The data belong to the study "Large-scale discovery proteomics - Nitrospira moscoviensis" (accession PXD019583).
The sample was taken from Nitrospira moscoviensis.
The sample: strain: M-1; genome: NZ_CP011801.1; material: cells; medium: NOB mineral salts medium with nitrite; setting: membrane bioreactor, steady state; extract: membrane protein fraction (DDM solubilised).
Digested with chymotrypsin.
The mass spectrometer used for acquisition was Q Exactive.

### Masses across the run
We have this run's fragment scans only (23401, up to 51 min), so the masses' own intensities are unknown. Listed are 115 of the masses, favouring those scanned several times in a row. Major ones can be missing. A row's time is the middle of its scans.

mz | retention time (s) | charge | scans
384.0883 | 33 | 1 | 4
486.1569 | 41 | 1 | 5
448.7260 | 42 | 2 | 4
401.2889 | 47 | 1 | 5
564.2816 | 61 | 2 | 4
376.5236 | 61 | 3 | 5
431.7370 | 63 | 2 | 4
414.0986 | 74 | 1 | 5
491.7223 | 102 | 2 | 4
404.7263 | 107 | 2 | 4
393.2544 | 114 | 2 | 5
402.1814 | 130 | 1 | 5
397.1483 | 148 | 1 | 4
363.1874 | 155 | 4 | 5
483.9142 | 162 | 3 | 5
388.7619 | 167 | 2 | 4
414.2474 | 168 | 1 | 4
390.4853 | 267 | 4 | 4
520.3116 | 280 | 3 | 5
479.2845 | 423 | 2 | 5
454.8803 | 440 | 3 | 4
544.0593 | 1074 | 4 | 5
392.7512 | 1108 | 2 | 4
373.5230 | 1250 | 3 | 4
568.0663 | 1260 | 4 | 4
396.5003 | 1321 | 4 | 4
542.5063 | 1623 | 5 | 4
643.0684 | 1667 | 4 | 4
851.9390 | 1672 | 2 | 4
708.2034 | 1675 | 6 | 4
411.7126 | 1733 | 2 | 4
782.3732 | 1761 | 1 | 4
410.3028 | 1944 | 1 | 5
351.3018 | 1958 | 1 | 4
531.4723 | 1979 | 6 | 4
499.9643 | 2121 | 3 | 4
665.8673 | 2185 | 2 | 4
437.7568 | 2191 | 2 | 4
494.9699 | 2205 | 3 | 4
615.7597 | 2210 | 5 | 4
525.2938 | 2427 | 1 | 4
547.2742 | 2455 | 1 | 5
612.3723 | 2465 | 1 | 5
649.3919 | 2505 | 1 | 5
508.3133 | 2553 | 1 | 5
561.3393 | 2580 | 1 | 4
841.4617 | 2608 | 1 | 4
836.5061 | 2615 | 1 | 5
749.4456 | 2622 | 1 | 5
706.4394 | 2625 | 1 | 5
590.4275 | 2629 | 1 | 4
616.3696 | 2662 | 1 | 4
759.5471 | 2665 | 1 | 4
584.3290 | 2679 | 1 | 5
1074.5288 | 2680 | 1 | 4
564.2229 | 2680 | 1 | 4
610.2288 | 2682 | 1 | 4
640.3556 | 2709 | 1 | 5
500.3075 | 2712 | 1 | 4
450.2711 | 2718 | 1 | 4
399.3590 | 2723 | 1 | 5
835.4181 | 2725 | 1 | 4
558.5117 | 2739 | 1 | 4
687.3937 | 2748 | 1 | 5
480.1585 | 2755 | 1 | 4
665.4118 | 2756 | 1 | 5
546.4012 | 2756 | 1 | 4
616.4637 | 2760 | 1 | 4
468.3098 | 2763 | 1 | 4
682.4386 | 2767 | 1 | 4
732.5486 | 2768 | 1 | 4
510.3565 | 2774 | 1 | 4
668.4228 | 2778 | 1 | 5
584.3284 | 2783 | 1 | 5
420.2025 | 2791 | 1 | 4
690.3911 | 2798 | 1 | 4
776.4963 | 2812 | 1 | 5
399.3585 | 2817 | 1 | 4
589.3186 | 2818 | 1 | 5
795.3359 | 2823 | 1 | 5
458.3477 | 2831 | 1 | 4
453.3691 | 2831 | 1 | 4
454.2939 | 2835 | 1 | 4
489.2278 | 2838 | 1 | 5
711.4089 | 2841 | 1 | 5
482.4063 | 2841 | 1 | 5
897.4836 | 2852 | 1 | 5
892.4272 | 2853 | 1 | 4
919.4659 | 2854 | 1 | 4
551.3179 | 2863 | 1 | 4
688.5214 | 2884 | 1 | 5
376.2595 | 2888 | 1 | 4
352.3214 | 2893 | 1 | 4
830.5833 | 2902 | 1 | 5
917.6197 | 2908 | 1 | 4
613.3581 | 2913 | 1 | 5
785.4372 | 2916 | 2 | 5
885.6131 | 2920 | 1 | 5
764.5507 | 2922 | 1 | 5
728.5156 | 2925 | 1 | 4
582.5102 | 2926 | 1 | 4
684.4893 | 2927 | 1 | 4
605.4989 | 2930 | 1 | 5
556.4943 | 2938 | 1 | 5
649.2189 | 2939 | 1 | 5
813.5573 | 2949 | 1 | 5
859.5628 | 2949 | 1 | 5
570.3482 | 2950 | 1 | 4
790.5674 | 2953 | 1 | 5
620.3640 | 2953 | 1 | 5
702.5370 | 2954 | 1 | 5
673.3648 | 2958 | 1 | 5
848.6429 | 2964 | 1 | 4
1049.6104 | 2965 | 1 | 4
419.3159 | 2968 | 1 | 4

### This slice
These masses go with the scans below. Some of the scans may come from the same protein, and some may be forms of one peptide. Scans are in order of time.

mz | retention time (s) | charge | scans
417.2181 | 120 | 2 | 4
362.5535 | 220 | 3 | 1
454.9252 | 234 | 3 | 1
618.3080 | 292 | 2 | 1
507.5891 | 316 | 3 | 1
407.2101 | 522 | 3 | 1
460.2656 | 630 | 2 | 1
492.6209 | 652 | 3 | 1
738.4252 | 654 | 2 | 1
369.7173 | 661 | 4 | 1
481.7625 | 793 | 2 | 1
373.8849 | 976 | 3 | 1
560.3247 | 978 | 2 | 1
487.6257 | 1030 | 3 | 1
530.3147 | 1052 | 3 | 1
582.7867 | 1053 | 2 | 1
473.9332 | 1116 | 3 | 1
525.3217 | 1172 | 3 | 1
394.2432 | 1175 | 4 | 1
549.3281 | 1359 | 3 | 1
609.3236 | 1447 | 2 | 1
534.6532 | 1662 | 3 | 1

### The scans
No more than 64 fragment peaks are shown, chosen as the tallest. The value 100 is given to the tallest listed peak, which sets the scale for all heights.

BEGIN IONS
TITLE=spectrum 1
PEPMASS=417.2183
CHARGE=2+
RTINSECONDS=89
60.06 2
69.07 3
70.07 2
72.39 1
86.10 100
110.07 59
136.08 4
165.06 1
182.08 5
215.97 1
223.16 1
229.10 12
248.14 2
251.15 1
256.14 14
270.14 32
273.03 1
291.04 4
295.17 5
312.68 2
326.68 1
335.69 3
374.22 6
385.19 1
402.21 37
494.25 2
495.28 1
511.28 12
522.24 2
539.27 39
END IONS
Annotation: y1+ 182.08 | y2+ 295.17 | b4+ 402.21 | b5+ 539.27 | b5++ 270.14 | b6++ 326.68 | b4-NH3+ 385.19 | b5-NH3+ 522.24 | a4+ 374.22 | a5+ 511.28 | int. HI-CO 223.16 | int. HI 251.15 | immonium L/I 86.10 | immonium H 110.07 | immonium Y 136.08
Leading candidate: RSSAHIY, good

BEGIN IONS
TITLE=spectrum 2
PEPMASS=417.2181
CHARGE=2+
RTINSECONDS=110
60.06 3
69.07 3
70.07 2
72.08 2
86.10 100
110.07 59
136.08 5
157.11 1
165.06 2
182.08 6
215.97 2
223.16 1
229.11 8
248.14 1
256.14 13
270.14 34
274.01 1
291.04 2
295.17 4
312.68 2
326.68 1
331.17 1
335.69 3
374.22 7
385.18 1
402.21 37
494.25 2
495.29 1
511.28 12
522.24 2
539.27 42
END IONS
The same precursor as scan 1 and at about the same time. Shared peaks include scan 1's b4+, b5+, b5++, b6++, y1+ and y2+.
Annotation: y1+ 182.08 | y2+ 295.17 | b3+ 331.17 | b4+ 402.21 | b5+ 539.27 | b5++ 270.14 | b6++ 326.68 | b4-NH3+ 385.18 | b5-NH3+ 522.24 | a4+ 374.22 | a5+ 511.28 | immonium L/I 86.10 | immonium H 110.07 | immonium Y 136.08
Leading candidate: RSSAHIY, firm

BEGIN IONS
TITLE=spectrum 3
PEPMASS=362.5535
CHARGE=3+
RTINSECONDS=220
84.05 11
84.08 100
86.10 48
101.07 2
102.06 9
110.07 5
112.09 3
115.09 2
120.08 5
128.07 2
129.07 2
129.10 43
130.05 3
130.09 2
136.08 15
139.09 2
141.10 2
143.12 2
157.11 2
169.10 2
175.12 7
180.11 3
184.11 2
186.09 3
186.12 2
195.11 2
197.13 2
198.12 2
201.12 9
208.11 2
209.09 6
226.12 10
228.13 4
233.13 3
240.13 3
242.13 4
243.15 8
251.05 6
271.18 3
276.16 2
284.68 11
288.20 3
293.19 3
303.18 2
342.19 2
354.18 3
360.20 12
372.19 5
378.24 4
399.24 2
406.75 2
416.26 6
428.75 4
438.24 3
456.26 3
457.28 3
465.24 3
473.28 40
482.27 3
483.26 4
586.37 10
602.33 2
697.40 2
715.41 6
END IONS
Annotation: y2+ 288.20 | y3+ 416.26 | y4+ 473.28 | y5+ 586.37 | y6+ 715.41 | b2+ 243.15 | b3++ 186.12 | y2-NH3+ 271.18 | y3-NH3+ 399.24 | y4-NH3+ 456.26 | y6-H2O+ 697.40 | b2-NH3+ 226.12 | b4-H2O+ 482.27 | b4-NH3+ 483.26 | b4-NH3++ 242.13 | int. GQR 342.19 | int. NKE-H2O 354.18 | int. NKE 372.19 | immonium E-H2O 84.05 | immonium K-NH3 84.08 | immonium L/I 86.10 | immonium Q 101.07 | immonium E 102.06 | immonium R-NH3 112.09
Leading candidate: KNKEIGQRL, firm

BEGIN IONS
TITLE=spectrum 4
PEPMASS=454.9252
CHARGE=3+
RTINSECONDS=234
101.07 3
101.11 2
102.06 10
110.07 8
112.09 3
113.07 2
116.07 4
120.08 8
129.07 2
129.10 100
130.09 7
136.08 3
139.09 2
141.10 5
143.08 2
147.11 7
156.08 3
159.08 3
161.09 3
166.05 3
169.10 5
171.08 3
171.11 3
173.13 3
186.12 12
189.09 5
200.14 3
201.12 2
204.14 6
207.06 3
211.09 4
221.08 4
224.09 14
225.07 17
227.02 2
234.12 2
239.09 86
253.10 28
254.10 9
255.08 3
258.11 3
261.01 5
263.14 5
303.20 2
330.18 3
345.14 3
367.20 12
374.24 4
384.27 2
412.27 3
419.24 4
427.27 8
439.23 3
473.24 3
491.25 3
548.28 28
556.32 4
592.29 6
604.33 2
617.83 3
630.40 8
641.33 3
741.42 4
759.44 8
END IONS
Annotation: y1+ 147.11 | y2+ 204.14 | y3+ 303.20 | y4+ 374.24 | y7+ 630.40 | y8+ 759.44 | y13++ 617.83 | b5+ 491.25 | b6+ 604.33 | y1-H2O+ 129.10 | y1-NH3+ 130.09 | y2-H2O+ 186.12 | y8-H2O+ 741.42 | b5-H2O+ 473.24 | a1+ 101.11 | immonium E 102.06
Leading candidate: KSTSSIEGAKAVGK, good

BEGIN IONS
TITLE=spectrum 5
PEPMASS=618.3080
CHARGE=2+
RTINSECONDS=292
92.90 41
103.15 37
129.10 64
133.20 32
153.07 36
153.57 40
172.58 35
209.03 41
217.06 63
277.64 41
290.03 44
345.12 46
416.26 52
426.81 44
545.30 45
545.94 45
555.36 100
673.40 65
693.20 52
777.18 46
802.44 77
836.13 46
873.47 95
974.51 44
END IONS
Annotation: y3+ 416.26 | y4+ 545.30 | y5+ 673.40 | y6+ 802.44 | y7+ 873.47 | y8+ 974.51 | b3-H2O+ 345.12
Leading candidate: M[+15.9949]NTAEKERQL, firm

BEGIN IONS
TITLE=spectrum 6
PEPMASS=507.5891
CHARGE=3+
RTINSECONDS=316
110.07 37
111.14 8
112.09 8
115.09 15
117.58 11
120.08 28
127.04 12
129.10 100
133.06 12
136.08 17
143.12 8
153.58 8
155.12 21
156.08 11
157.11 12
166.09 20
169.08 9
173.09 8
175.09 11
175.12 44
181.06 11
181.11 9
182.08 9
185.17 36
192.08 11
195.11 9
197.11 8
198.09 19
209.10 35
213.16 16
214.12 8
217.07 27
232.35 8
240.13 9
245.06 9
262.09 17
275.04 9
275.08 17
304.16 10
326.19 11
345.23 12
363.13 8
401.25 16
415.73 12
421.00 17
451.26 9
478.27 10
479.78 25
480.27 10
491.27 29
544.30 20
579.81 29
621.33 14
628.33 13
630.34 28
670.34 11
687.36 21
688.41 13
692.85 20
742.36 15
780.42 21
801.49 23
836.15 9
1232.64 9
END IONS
Annotation: y1+ 175.12 | y2+ 304.16 | y6++ 415.73 | y7++ 479.78 | y8++ 544.30 | y9++ 579.81 | y10++ 630.34 | y11++ 687.36 | b2+ 262.09 | b3+ 363.13 | y1-H2O+ 157.11 | y10-H2O++ 621.33 | b2-CH4SO+ 198.09 | b2-NH3+ 245.06 | immonium R-NH3 112.09
Leading candidate: M[+15.9949]NTAEKERQLER, firm

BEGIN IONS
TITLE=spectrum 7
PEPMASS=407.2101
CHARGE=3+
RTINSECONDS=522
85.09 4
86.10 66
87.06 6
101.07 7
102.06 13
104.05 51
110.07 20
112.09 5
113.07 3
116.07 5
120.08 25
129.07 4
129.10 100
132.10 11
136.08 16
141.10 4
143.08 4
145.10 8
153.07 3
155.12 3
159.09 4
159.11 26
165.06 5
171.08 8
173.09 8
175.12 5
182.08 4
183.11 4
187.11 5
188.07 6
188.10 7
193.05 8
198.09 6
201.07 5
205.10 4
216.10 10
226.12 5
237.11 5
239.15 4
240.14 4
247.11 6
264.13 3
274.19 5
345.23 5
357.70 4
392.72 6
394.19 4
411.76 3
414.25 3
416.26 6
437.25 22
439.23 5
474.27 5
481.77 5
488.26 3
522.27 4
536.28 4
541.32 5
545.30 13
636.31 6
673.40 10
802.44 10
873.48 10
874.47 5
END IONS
Compared with scan 5, this peptide measures about 15.99 Da lighter. The peaks in common include scan 5's y3+, y4+, y5+, y6+ and y7+.
Annotation: y1+ 132.10 | y3+ 416.26 | y4+ 545.30 | y5+ 673.40 | y6+ 802.44 | y7+ 873.48 | y6-H2O++ 392.72 | y9-NH3++ 536.28 | int. KER 414.25 | immonium L/I 86.10 | immonium N 87.06 | immonium Q 101.07 | immonium E 102.06 | immonium M 104.05 | immonium R-NH3 112.09
Leading candidate: MNTAEKERQL, firm

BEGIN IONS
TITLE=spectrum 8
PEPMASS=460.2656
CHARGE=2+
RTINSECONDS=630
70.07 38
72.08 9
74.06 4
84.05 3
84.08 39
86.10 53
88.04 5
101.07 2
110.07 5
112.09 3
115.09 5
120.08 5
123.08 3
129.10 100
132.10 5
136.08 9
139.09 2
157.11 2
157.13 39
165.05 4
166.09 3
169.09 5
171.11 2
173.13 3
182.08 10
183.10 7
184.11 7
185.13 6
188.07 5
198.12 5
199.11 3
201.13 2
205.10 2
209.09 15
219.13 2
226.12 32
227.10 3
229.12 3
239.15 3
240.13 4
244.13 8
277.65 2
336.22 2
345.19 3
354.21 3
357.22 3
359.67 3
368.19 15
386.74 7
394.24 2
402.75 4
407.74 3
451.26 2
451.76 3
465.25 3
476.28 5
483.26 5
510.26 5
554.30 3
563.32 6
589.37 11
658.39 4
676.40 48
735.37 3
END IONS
Annotation: y1+ 132.10 | y2+ 219.13 | y4+ 476.28 | y5+ 589.37 | y6+ 676.40 | y7++ 402.75 | b2+ 244.13 | y6-H2O+ 658.39 | y7-NH3++ 394.24 | b2-H2O+ 226.12 | b2-NH3+ 227.10 | a1+ 88.04 | precursor-H2O++ 451.26 | int. RTS 345.19 | int. SLR 357.22 | immonium T 74.06 | immonium K-NH3 84.08 | immonium L/I 86.10 | immonium R-NH3 112.09
Leading candidate: DKSLRTSL, firm

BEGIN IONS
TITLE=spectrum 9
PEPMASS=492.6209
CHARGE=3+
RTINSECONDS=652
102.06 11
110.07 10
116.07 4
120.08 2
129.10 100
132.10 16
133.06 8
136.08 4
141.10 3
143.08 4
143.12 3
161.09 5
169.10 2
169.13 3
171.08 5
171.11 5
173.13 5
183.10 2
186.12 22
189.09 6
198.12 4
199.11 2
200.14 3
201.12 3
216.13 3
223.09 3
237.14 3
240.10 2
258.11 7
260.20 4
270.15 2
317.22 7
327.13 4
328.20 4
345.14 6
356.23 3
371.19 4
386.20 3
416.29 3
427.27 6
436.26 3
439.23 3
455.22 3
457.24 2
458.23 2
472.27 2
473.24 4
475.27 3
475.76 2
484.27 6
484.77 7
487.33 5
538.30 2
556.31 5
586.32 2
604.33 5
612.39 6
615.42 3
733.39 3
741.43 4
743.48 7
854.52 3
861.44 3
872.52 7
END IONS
Against scan 4, this peptide measures about 113.09 Da heavier. The peaks in common include that scan's b6+. Shifted by that mass: scan 4's y1+ to 260.20 (y2+ here), y2+ to 317.22 (y3+ here), y3+ to 416.29 (y4+ here), y7+ to 743.48 (y8+ here), y8+ to 872.52 (y9+ here).
Annotation: y1+ 132.10 | y2+ 260.20 | y3+ 317.22 | y4+ 416.29 | y6+ 615.42 | y8+ 743.48 | y9+ 872.52 | b2+ 216.13 | b6+ 604.33 | b9+ 861.44 | y9-H2O+ 854.52 | b2-H2O+ 198.12 | b2-NH3+ 199.11 | b4-H2O+ 386.20 | b5-H2O+ 473.24 | b6-H2O+ 586.32 | int. EGA-H2O 240.10 | int. EGA 258.11 | int. GAKA 328.20 | int. KAVG 356.23 | int. IEGA 371.19 | immonium E 102.06
Leading candidate: KSTSSIEGAKAVGKL, firm

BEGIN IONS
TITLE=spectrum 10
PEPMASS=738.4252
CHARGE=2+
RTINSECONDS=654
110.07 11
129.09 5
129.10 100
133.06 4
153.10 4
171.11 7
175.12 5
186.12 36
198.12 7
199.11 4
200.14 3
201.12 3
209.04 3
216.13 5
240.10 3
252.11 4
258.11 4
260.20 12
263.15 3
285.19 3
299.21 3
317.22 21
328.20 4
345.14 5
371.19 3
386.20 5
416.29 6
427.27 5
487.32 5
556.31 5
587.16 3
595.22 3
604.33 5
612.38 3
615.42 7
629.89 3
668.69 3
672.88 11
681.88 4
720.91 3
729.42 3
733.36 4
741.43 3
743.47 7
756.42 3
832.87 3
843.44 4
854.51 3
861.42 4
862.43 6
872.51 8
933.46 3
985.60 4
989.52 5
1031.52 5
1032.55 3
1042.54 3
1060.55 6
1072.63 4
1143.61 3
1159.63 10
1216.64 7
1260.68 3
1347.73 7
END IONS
The same neutral mass as scan 9, in a different charge state and at about the same time. Recurring here: scan 9's b6+, b9+, y2+, y3+, y4+, y6+, y8+ and y9+.
Annotation: y2+ 260.20 | y3+ 317.22 | y4+ 416.29 | y5+ 487.32 | y6+ 615.42 | y8+ 743.47 | y9+ 872.51 | y10+ 985.60 | y11+ 1072.63 | y14+ 1347.73 | b2+ 216.13 | b6+ 604.33 | b7+ 733.36 | b9+ 861.42 | b10+ 989.52 | b11+ 1060.55 | b12+ 1159.63 | b13+ 1216.64 | b14++ 672.88 | y3-H2O+ 299.21 | y9-H2O+ 854.51 | b2-H2O+ 198.12 | b2-NH3+ 199.11 | b4-H2O+ 386.20 | b9-H2O+ 843.44 | b11-H2O+ 1042.54 | precursor-H2O++ 729.42 | int. EGA 258.11 | int. VGK 285.19 | int. IEGA 371.19
Leading candidate: KSTSSIEGAKAVGKL, firm

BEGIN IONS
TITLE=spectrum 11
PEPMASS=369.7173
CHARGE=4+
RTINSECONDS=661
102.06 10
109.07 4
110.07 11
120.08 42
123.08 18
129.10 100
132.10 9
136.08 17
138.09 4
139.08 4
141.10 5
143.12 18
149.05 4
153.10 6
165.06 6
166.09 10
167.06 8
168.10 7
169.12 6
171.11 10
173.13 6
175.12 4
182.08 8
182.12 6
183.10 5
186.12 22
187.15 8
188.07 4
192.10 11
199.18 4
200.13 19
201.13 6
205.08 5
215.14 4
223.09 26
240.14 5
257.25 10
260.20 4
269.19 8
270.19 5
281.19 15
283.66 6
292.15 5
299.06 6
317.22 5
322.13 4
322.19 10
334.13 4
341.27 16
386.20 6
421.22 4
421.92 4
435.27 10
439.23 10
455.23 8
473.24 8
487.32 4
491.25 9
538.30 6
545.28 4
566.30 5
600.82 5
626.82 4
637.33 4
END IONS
Same neutral mass as scan 9, at another charge and at about the same time. The peaks in common include that scan's y1+, y2+ and y3+.
Annotation: y1+ 132.10 | y2+ 260.20 | y3+ 317.22 | y5+ 487.32 | b5+ 491.25 | b4-H2O+ 386.20 | b5-H2O+ 473.24 | immonium E 102.06
Leading candidate: KSTSSIEGAKAVGKL, good

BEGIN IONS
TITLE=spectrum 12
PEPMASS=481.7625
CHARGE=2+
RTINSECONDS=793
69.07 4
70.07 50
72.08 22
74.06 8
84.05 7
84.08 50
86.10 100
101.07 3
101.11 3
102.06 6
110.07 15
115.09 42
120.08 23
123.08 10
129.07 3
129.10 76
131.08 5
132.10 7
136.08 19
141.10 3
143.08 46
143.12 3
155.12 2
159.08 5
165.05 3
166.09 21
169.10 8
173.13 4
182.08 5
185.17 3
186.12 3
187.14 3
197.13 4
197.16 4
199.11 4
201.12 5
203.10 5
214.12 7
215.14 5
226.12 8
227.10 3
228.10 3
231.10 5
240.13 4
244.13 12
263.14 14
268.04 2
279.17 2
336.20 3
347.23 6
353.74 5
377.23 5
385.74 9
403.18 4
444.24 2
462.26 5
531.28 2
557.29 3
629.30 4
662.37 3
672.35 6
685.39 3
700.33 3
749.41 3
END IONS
Annotation: y1+ 132.10 | y3+ 347.23 | y4+ 462.26 | y6+ 662.37 | y7+ 749.41 | b2+ 143.08 | b3+ 214.12 | y2-H2O+ 201.12 | y4-H2O+ 444.24 | y5-H2O++ 279.17 | a2+ 115.09 | a3+ 186.12 | int. SSLD 403.18 | immonium K-NH3 84.08 | immonium L/I 86.10 | immonium K 101.11
Leading candidate: AAASSLDKSL, firm

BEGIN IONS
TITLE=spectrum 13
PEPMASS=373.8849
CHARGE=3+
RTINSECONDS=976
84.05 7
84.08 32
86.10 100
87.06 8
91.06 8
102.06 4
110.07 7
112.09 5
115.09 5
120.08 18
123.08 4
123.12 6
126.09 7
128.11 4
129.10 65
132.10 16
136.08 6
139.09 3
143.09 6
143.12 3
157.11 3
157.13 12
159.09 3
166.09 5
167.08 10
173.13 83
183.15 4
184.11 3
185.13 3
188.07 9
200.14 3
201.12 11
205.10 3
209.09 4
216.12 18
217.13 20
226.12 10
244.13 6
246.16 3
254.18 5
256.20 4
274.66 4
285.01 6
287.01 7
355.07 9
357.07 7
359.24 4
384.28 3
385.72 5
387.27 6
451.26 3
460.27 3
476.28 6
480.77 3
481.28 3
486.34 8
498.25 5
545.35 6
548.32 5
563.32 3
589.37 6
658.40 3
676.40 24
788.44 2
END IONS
Against scan 8, this peptide measures about 200.12 Da heavier. The peaks in common include that scan's y1+, y4+, y5+ and y6+.
Annotation: y1+ 132.10 | y4+ 476.28 | y5+ 589.37 | y6+ 676.40 | y8++ 460.27 | b2+ 201.12 | b8++ 451.26 | y6-H2O+ 658.40 | a2+ 173.13 | immonium K-NH3 84.08 | immonium L/I 86.10 | immonium R-NH3 112.09
Leading candidate: SLDKSLRTSL, firm

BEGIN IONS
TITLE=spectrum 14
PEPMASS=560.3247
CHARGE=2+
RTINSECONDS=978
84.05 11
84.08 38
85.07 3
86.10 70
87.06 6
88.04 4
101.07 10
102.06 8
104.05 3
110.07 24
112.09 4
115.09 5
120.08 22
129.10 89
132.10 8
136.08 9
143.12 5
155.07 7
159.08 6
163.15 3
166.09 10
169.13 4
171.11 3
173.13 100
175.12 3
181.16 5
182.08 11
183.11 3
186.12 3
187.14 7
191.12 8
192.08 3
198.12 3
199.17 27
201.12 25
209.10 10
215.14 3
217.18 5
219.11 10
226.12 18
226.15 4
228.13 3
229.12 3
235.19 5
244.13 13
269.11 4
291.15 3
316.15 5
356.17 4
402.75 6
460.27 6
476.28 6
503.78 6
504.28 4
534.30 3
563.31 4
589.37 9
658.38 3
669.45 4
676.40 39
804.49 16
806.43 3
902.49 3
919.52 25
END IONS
Same neutral mass as scan 13, at another charge and at about the same time. The peaks in common include scan 13's b2+, y1+, y4+, y5+, y6+ and y8++.
Annotation: y1+ 132.10 | y4+ 476.28 | y5+ 589.37 | y6+ 676.40 | y7+ 804.49 | y7++ 402.75 | y8+ 919.52 | y8++ 460.27 | b2+ 201.12 | b3+ 316.15 | y6-H2O+ 658.38 | y8-NH3+ 902.49 | b2-H2O+ 183.11 | a2+ 173.13 | int. LD 229.12 | int. DK 244.13 | immonium K-NH3 84.08 | immonium L/I 86.10 | immonium D 88.04 | immonium R-NH3 112.09
Leading candidate: SLDKSLRTSL, firm

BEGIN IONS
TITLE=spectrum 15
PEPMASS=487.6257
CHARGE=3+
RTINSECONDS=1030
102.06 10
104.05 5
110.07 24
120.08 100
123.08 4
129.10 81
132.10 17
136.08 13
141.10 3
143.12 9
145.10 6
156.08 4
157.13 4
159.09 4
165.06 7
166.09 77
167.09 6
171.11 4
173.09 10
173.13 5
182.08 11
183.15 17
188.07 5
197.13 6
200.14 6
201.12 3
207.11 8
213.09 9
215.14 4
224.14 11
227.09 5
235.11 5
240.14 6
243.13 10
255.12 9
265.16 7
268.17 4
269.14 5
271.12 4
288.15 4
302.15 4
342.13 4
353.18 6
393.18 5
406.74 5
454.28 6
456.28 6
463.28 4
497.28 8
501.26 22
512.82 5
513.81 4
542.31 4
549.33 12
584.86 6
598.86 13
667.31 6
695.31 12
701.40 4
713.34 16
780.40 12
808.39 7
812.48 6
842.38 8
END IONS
Annotation: y1+ 166.09 | y2+ 265.16 | b5+ 542.31 | b8+ 812.48 | b8++ 406.74 | b9++ 463.28 | b10++ 513.81 | b11++ 549.33 | b12++ 598.86 | b9-H2O++ 454.28 | immonium F 120.08 | y1+ M+1 167.09
Leading candidate: ADRAKAAKITAVVF, firm

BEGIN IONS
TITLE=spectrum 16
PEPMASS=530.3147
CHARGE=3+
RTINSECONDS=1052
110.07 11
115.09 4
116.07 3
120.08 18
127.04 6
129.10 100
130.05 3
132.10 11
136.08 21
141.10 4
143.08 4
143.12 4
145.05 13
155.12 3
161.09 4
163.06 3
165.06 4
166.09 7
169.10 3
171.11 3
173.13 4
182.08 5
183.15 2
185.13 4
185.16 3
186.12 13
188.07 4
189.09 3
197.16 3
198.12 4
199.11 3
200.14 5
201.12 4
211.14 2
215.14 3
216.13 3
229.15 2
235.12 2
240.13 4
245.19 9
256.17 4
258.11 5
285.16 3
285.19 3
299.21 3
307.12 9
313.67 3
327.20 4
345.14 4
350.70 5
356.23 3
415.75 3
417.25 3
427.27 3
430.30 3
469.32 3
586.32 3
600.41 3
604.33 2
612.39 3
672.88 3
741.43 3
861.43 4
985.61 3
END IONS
Relative to scan 9, this peptide measures about 113.08 Da heavier. Recurring here: that scan's b2+, b6+, b9+ and y1+. Shifted by that mass: that scan's y3+ to 430.30 (y4+ here), y9+ to 985.61 (y10+ here).
Annotation: y1+ 132.10 | y2+ 245.19 | y4+ 430.30 | y6+ 600.41 | y10+ 985.61 | b2+ 216.13 | b6+ 604.33 | b9+ 861.43 | b14++ 672.88 | b2-H2O+ 198.12 | b2-NH3+ 199.11 | b6-H2O+ 586.32
Leading candidate: KSTSSIEGAKAVGKLL, good

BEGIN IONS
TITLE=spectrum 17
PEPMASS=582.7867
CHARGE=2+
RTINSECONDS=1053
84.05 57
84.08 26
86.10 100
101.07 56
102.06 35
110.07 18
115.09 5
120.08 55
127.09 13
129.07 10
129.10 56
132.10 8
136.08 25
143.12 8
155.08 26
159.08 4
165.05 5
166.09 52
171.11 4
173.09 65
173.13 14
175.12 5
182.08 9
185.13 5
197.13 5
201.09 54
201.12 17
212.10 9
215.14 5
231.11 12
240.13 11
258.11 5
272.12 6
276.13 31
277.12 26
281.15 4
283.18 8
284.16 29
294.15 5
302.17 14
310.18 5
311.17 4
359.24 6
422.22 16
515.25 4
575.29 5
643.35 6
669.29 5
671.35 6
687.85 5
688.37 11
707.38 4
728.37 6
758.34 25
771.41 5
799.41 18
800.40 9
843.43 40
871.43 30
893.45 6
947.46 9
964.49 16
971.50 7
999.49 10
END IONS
Annotation: y1+ 166.09 | y2+ 294.15 | y8+ 893.45 | y9+ 964.49 | b2+ 201.09 | b3+ 272.12 | b8+ 758.34 | b9+ 871.43 | b10+ 999.49 | y2-H2O+ 276.13 | y2-NH3+ 277.12 | y9-NH3+ 947.46 | a2+ 173.09 | a9+ 843.43 | a10+ 971.50 | immonium E-H2O 84.05 | immonium L/I 86.10 | immonium Q 101.07 | immonium E 102.06 | immonium F 120.08
Leading candidate: AEASREGGLQF, firm

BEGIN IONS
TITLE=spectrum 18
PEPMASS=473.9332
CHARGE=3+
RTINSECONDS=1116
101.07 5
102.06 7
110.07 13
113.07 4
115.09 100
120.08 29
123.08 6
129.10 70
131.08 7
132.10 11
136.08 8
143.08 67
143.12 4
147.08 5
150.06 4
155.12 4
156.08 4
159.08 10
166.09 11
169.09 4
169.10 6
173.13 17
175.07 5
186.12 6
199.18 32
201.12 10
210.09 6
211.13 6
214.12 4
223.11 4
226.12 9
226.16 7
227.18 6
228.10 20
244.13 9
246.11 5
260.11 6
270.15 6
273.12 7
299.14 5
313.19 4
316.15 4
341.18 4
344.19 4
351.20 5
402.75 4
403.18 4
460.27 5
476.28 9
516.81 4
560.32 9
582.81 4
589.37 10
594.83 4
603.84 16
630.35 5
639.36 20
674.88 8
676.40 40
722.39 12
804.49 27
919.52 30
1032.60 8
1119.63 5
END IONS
Against scan 14, the neutral mass is about 300.14 Da heavier. Shared peaks include scan 14's y1+, y4+, y5+, y6+, y7+, y7++, y8+ and y8++.
Annotation: y1+ 132.10 | y4+ 476.28 | y5+ 589.37 | y6+ 676.40 | y7+ 804.49 | y7++ 402.75 | y8+ 919.52 | y8++ 460.27 | y9+ 1032.60 | y9++ 516.81 | y10+ 1119.63 | y10++ 560.32 | y11++ 603.84 | y12++ 639.36 | y13++ 674.88 | b2+ 143.08 | b3+ 214.12 | y2-H2O+ 201.12 | y11-H2O++ 594.83 | y12-H2O++ 630.35 | a2+ 115.09 | a3+ 186.12 | int. AS-CO 131.08 | int. SS-CO 147.08 | int. AS 159.08 | int. SS 175.07 | int. ASS-H2O 228.10 | int. DK 244.13 | int. ASS 246.11 | int. SLD 316.15 | int. SSLD 403.18
Leading candidate: AAASSLDKSLRTSL, firm

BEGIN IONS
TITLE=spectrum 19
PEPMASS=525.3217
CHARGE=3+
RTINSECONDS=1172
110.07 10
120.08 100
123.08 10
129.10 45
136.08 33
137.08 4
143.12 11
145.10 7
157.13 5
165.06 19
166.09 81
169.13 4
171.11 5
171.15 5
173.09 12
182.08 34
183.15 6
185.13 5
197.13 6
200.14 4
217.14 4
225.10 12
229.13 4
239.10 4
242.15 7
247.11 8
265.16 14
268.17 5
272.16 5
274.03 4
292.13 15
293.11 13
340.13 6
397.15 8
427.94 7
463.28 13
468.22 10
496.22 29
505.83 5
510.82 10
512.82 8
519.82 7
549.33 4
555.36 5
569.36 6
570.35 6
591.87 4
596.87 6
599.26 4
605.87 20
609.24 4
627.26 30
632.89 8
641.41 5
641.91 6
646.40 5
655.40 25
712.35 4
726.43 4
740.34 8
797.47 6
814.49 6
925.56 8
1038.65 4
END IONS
Compared with scan 15, the neutral mass is about 113.09 Da heavier. Recurring here: that scan's y1+ and y2+. Moved by the same mass, divided by the ion's charge: that scan's b8+ to 925.56 (b9+ here), b8++ to 463.28 (b9++ here), b9++ to 519.82 (b10++ here), b10++ to 570.35 (b11++ here), b11++ to 605.87 (b12++ here).
Annotation: y1+ 166.09 | y2+ 265.16 | b2+ 185.13 | b7+ 726.43 | b8+ 797.47 | b9+ 925.56 | b9++ 463.28 | b10+ 1038.65 | b10++ 519.82 | b11++ 570.35 | b12++ 605.87 | b10-H2O++ 510.82 | b12-H2O++ 596.87 | b13-H2O++ 646.40 | a2+ 157.13 | a3+ 272.16 | int. AV-CO 143.12 | int. TA-CO 145.10 | int. AV 171.11 | int. TA 173.09 | int. AK 200.14 | immonium F 120.08
Leading candidate: LADRAKAAKITAVVF, firm

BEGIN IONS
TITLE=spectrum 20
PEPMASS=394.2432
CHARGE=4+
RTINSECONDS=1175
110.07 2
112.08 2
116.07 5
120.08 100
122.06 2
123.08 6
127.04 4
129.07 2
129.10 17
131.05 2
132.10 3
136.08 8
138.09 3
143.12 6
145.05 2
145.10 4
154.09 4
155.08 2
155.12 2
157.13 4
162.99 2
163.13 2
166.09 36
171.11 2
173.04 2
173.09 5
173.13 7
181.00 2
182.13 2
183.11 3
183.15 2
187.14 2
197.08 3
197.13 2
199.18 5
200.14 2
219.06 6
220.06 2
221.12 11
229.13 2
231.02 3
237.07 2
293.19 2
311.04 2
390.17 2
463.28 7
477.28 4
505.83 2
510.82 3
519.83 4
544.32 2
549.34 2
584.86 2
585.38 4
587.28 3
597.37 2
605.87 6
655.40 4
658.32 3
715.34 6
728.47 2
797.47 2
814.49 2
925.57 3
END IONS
The same neutral mass as scan 19, in a different charge state and at about the same time. The peaks in common include that scan's b8+, b9+, b9++, b10++, b12++ and y1+.
Annotation: y1+ 166.09 | b6+ 655.40 | b8+ 797.47 | b9+ 925.57 | b9++ 463.28 | b10++ 519.83 | b12++ 605.87 | b10-H2O++ 510.82 | b12-NH3++ 597.37 | a2+ 157.13 | int. AV-CO 143.12 | int. TA-CO 145.10 | int. TA-H2O 155.08 | int. AV 171.11 | int. TA 173.09 | int. AK 200.14 | immonium F 120.08
Leading candidate: LADRAKAAKITAVVF, good

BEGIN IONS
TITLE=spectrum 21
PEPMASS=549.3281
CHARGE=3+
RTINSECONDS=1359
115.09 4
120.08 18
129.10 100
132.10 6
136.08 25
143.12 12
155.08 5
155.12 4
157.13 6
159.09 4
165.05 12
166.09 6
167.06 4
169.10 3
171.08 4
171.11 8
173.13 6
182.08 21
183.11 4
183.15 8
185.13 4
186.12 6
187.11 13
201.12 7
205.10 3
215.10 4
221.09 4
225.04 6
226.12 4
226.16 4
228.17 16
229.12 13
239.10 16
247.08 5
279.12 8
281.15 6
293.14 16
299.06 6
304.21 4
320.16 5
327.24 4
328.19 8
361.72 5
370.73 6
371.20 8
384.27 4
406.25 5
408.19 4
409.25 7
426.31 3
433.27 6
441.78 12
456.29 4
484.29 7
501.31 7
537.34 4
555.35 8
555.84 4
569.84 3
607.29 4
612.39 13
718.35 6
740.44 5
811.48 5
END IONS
Annotation: y1+ 182.08 | y2+ 281.15 | y3+ 409.25 | b2+ 215.10 | b3+ 371.20 | b4+ 484.29 | b5+ 612.39 | b6+ 740.44 | b6++ 370.73 | b7+ 811.48 | b7++ 406.25 | b10++ 569.84 | b6-H2O++ 361.72 | a2+ 187.11 | int. VVK 327.24 | int. VEV 328.19 | int. VVKV 426.31 | immonium Y 136.08
Leading candidate: DVRLKQAVEVVKVY, firm

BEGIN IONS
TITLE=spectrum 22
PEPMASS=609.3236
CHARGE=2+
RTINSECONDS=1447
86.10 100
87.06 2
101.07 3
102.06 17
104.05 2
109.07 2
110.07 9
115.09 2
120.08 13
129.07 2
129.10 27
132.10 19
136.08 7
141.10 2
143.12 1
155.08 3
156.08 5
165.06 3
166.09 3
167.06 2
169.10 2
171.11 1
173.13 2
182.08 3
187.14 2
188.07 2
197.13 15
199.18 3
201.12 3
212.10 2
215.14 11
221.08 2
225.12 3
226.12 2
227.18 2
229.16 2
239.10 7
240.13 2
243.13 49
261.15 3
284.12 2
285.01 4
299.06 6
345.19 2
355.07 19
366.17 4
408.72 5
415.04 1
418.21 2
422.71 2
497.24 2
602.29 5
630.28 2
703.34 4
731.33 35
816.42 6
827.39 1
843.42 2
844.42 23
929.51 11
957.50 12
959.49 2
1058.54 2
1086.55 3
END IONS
Annotation: y1+ 132.10 | y2+ 261.15 | b3+ 345.19 | b5+ 602.29 | b6+ 731.33 | b6++ 366.17 | b7+ 844.42 | b7++ 422.71 | b8+ 957.50 | b9+ 1086.55 | y2-H2O+ 243.13 | b7-NH3+ 827.39 | a6+ 703.34 | a7+ 816.42 | a8+ 929.51 | int. IL-CO 199.18 | int. IL 227.18 | immonium L/I 86.10 | immonium Q 101.07 | immonium E 102.06
Leading candidate: TSREQEILEL, good

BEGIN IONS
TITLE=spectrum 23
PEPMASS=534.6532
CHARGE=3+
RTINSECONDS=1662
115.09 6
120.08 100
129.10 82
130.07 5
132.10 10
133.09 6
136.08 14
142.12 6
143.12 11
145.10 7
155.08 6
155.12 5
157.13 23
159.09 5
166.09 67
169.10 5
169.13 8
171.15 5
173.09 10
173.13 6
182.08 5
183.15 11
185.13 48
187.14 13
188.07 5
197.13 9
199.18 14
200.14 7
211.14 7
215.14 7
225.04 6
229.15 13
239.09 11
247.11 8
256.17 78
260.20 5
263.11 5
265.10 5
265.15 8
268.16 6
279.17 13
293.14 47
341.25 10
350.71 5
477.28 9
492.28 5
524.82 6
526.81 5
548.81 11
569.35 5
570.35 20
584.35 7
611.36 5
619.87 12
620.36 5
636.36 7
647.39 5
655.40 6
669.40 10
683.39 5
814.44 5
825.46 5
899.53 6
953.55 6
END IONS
Annotation: y1+ 166.09 | y2+ 265.15 | b6+ 683.39 | b8+ 825.46 | b9+ 953.55 | b9++ 477.28 | b11++ 584.35 | b12++ 619.87 | b13++ 669.40 | b10-H2O++ 524.82 | b12-NH3++ 611.36 | a2+ 185.13 | immonium F 120.08
Leading candidate: [+27.9949]-LADRAKAAKITAVVF, speculative; LADRAK[+27.9949]AAKITAVVF, speculative
The site of the modification is ambiguous.

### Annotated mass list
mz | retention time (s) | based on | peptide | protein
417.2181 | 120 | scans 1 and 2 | RSSAHIY | rplR
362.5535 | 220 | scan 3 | KNKEIGQRL | Transcriptional regulator, LuxR family (A0A0K2GIR6)
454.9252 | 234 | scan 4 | KSTSSIEGAKAVGK | rplR
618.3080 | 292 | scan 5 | M[+15.9949]NTAEKERQL | rplR
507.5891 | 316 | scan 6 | M[+15.9949]NTAEKERQLER | rplR
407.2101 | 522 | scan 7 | MNTAEKERQL | rplR
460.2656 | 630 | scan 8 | DKSLRTSL | rplR
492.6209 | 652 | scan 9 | KSTSSIEGAKAVGKL | rplR
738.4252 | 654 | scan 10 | KSTSSIEGAKAVGKL | rplR
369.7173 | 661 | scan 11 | KSTSSIEGAKAVGKL | rplR
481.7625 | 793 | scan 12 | AAASSLDKSL | rplR
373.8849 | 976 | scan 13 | SLDKSLRTSL | rplR
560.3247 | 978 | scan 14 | SLDKSLRTSL | rplR
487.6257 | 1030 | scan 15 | ADRAKAAKITAVVF | rplR
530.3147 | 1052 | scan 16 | KSTSSIEGAKAVGKLL | rplR
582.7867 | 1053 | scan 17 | AEASREGGLQF | rplR
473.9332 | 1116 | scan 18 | AAASSLDKSLRTSL | rplR
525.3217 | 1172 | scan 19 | LADRAKAAKITAVVF | rplR
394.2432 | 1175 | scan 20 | LADRAKAAKITAVVF | rplR
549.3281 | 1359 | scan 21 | DVRLKQAVEVVKVY | Uncharacterized protein (A0A0K2GBI1)
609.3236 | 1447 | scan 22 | TSREQEILEL | Transcriptional regulator, LuxR family (A0A0K2GIR6)
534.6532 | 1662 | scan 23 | [+27.9949]-LADRAKAAKITAVVF (only a guess) | rplR, if the peptide is right

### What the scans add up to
- Scans 1, 2, 4, 5, 6, 7, 8, 9, 10, 11, 12, 13, 14, 15, 16, 17, 18, 19 and 20: 13 peptides of Large ribosomal subunit protein uL18 (rplR, A0A0K2G9N2). These scans cover residues 1-12, 34-40, 53-96 and 111-121 of its 121 residues. Scan 23 may belong here too.
- Scans 3 and 22: 2 peptides of Transcriptional regulator, LuxR family (NITMOv2_4457, A0A0K2GIR6). These scans cover residues 30-39 and 45-53 of its 92 residues.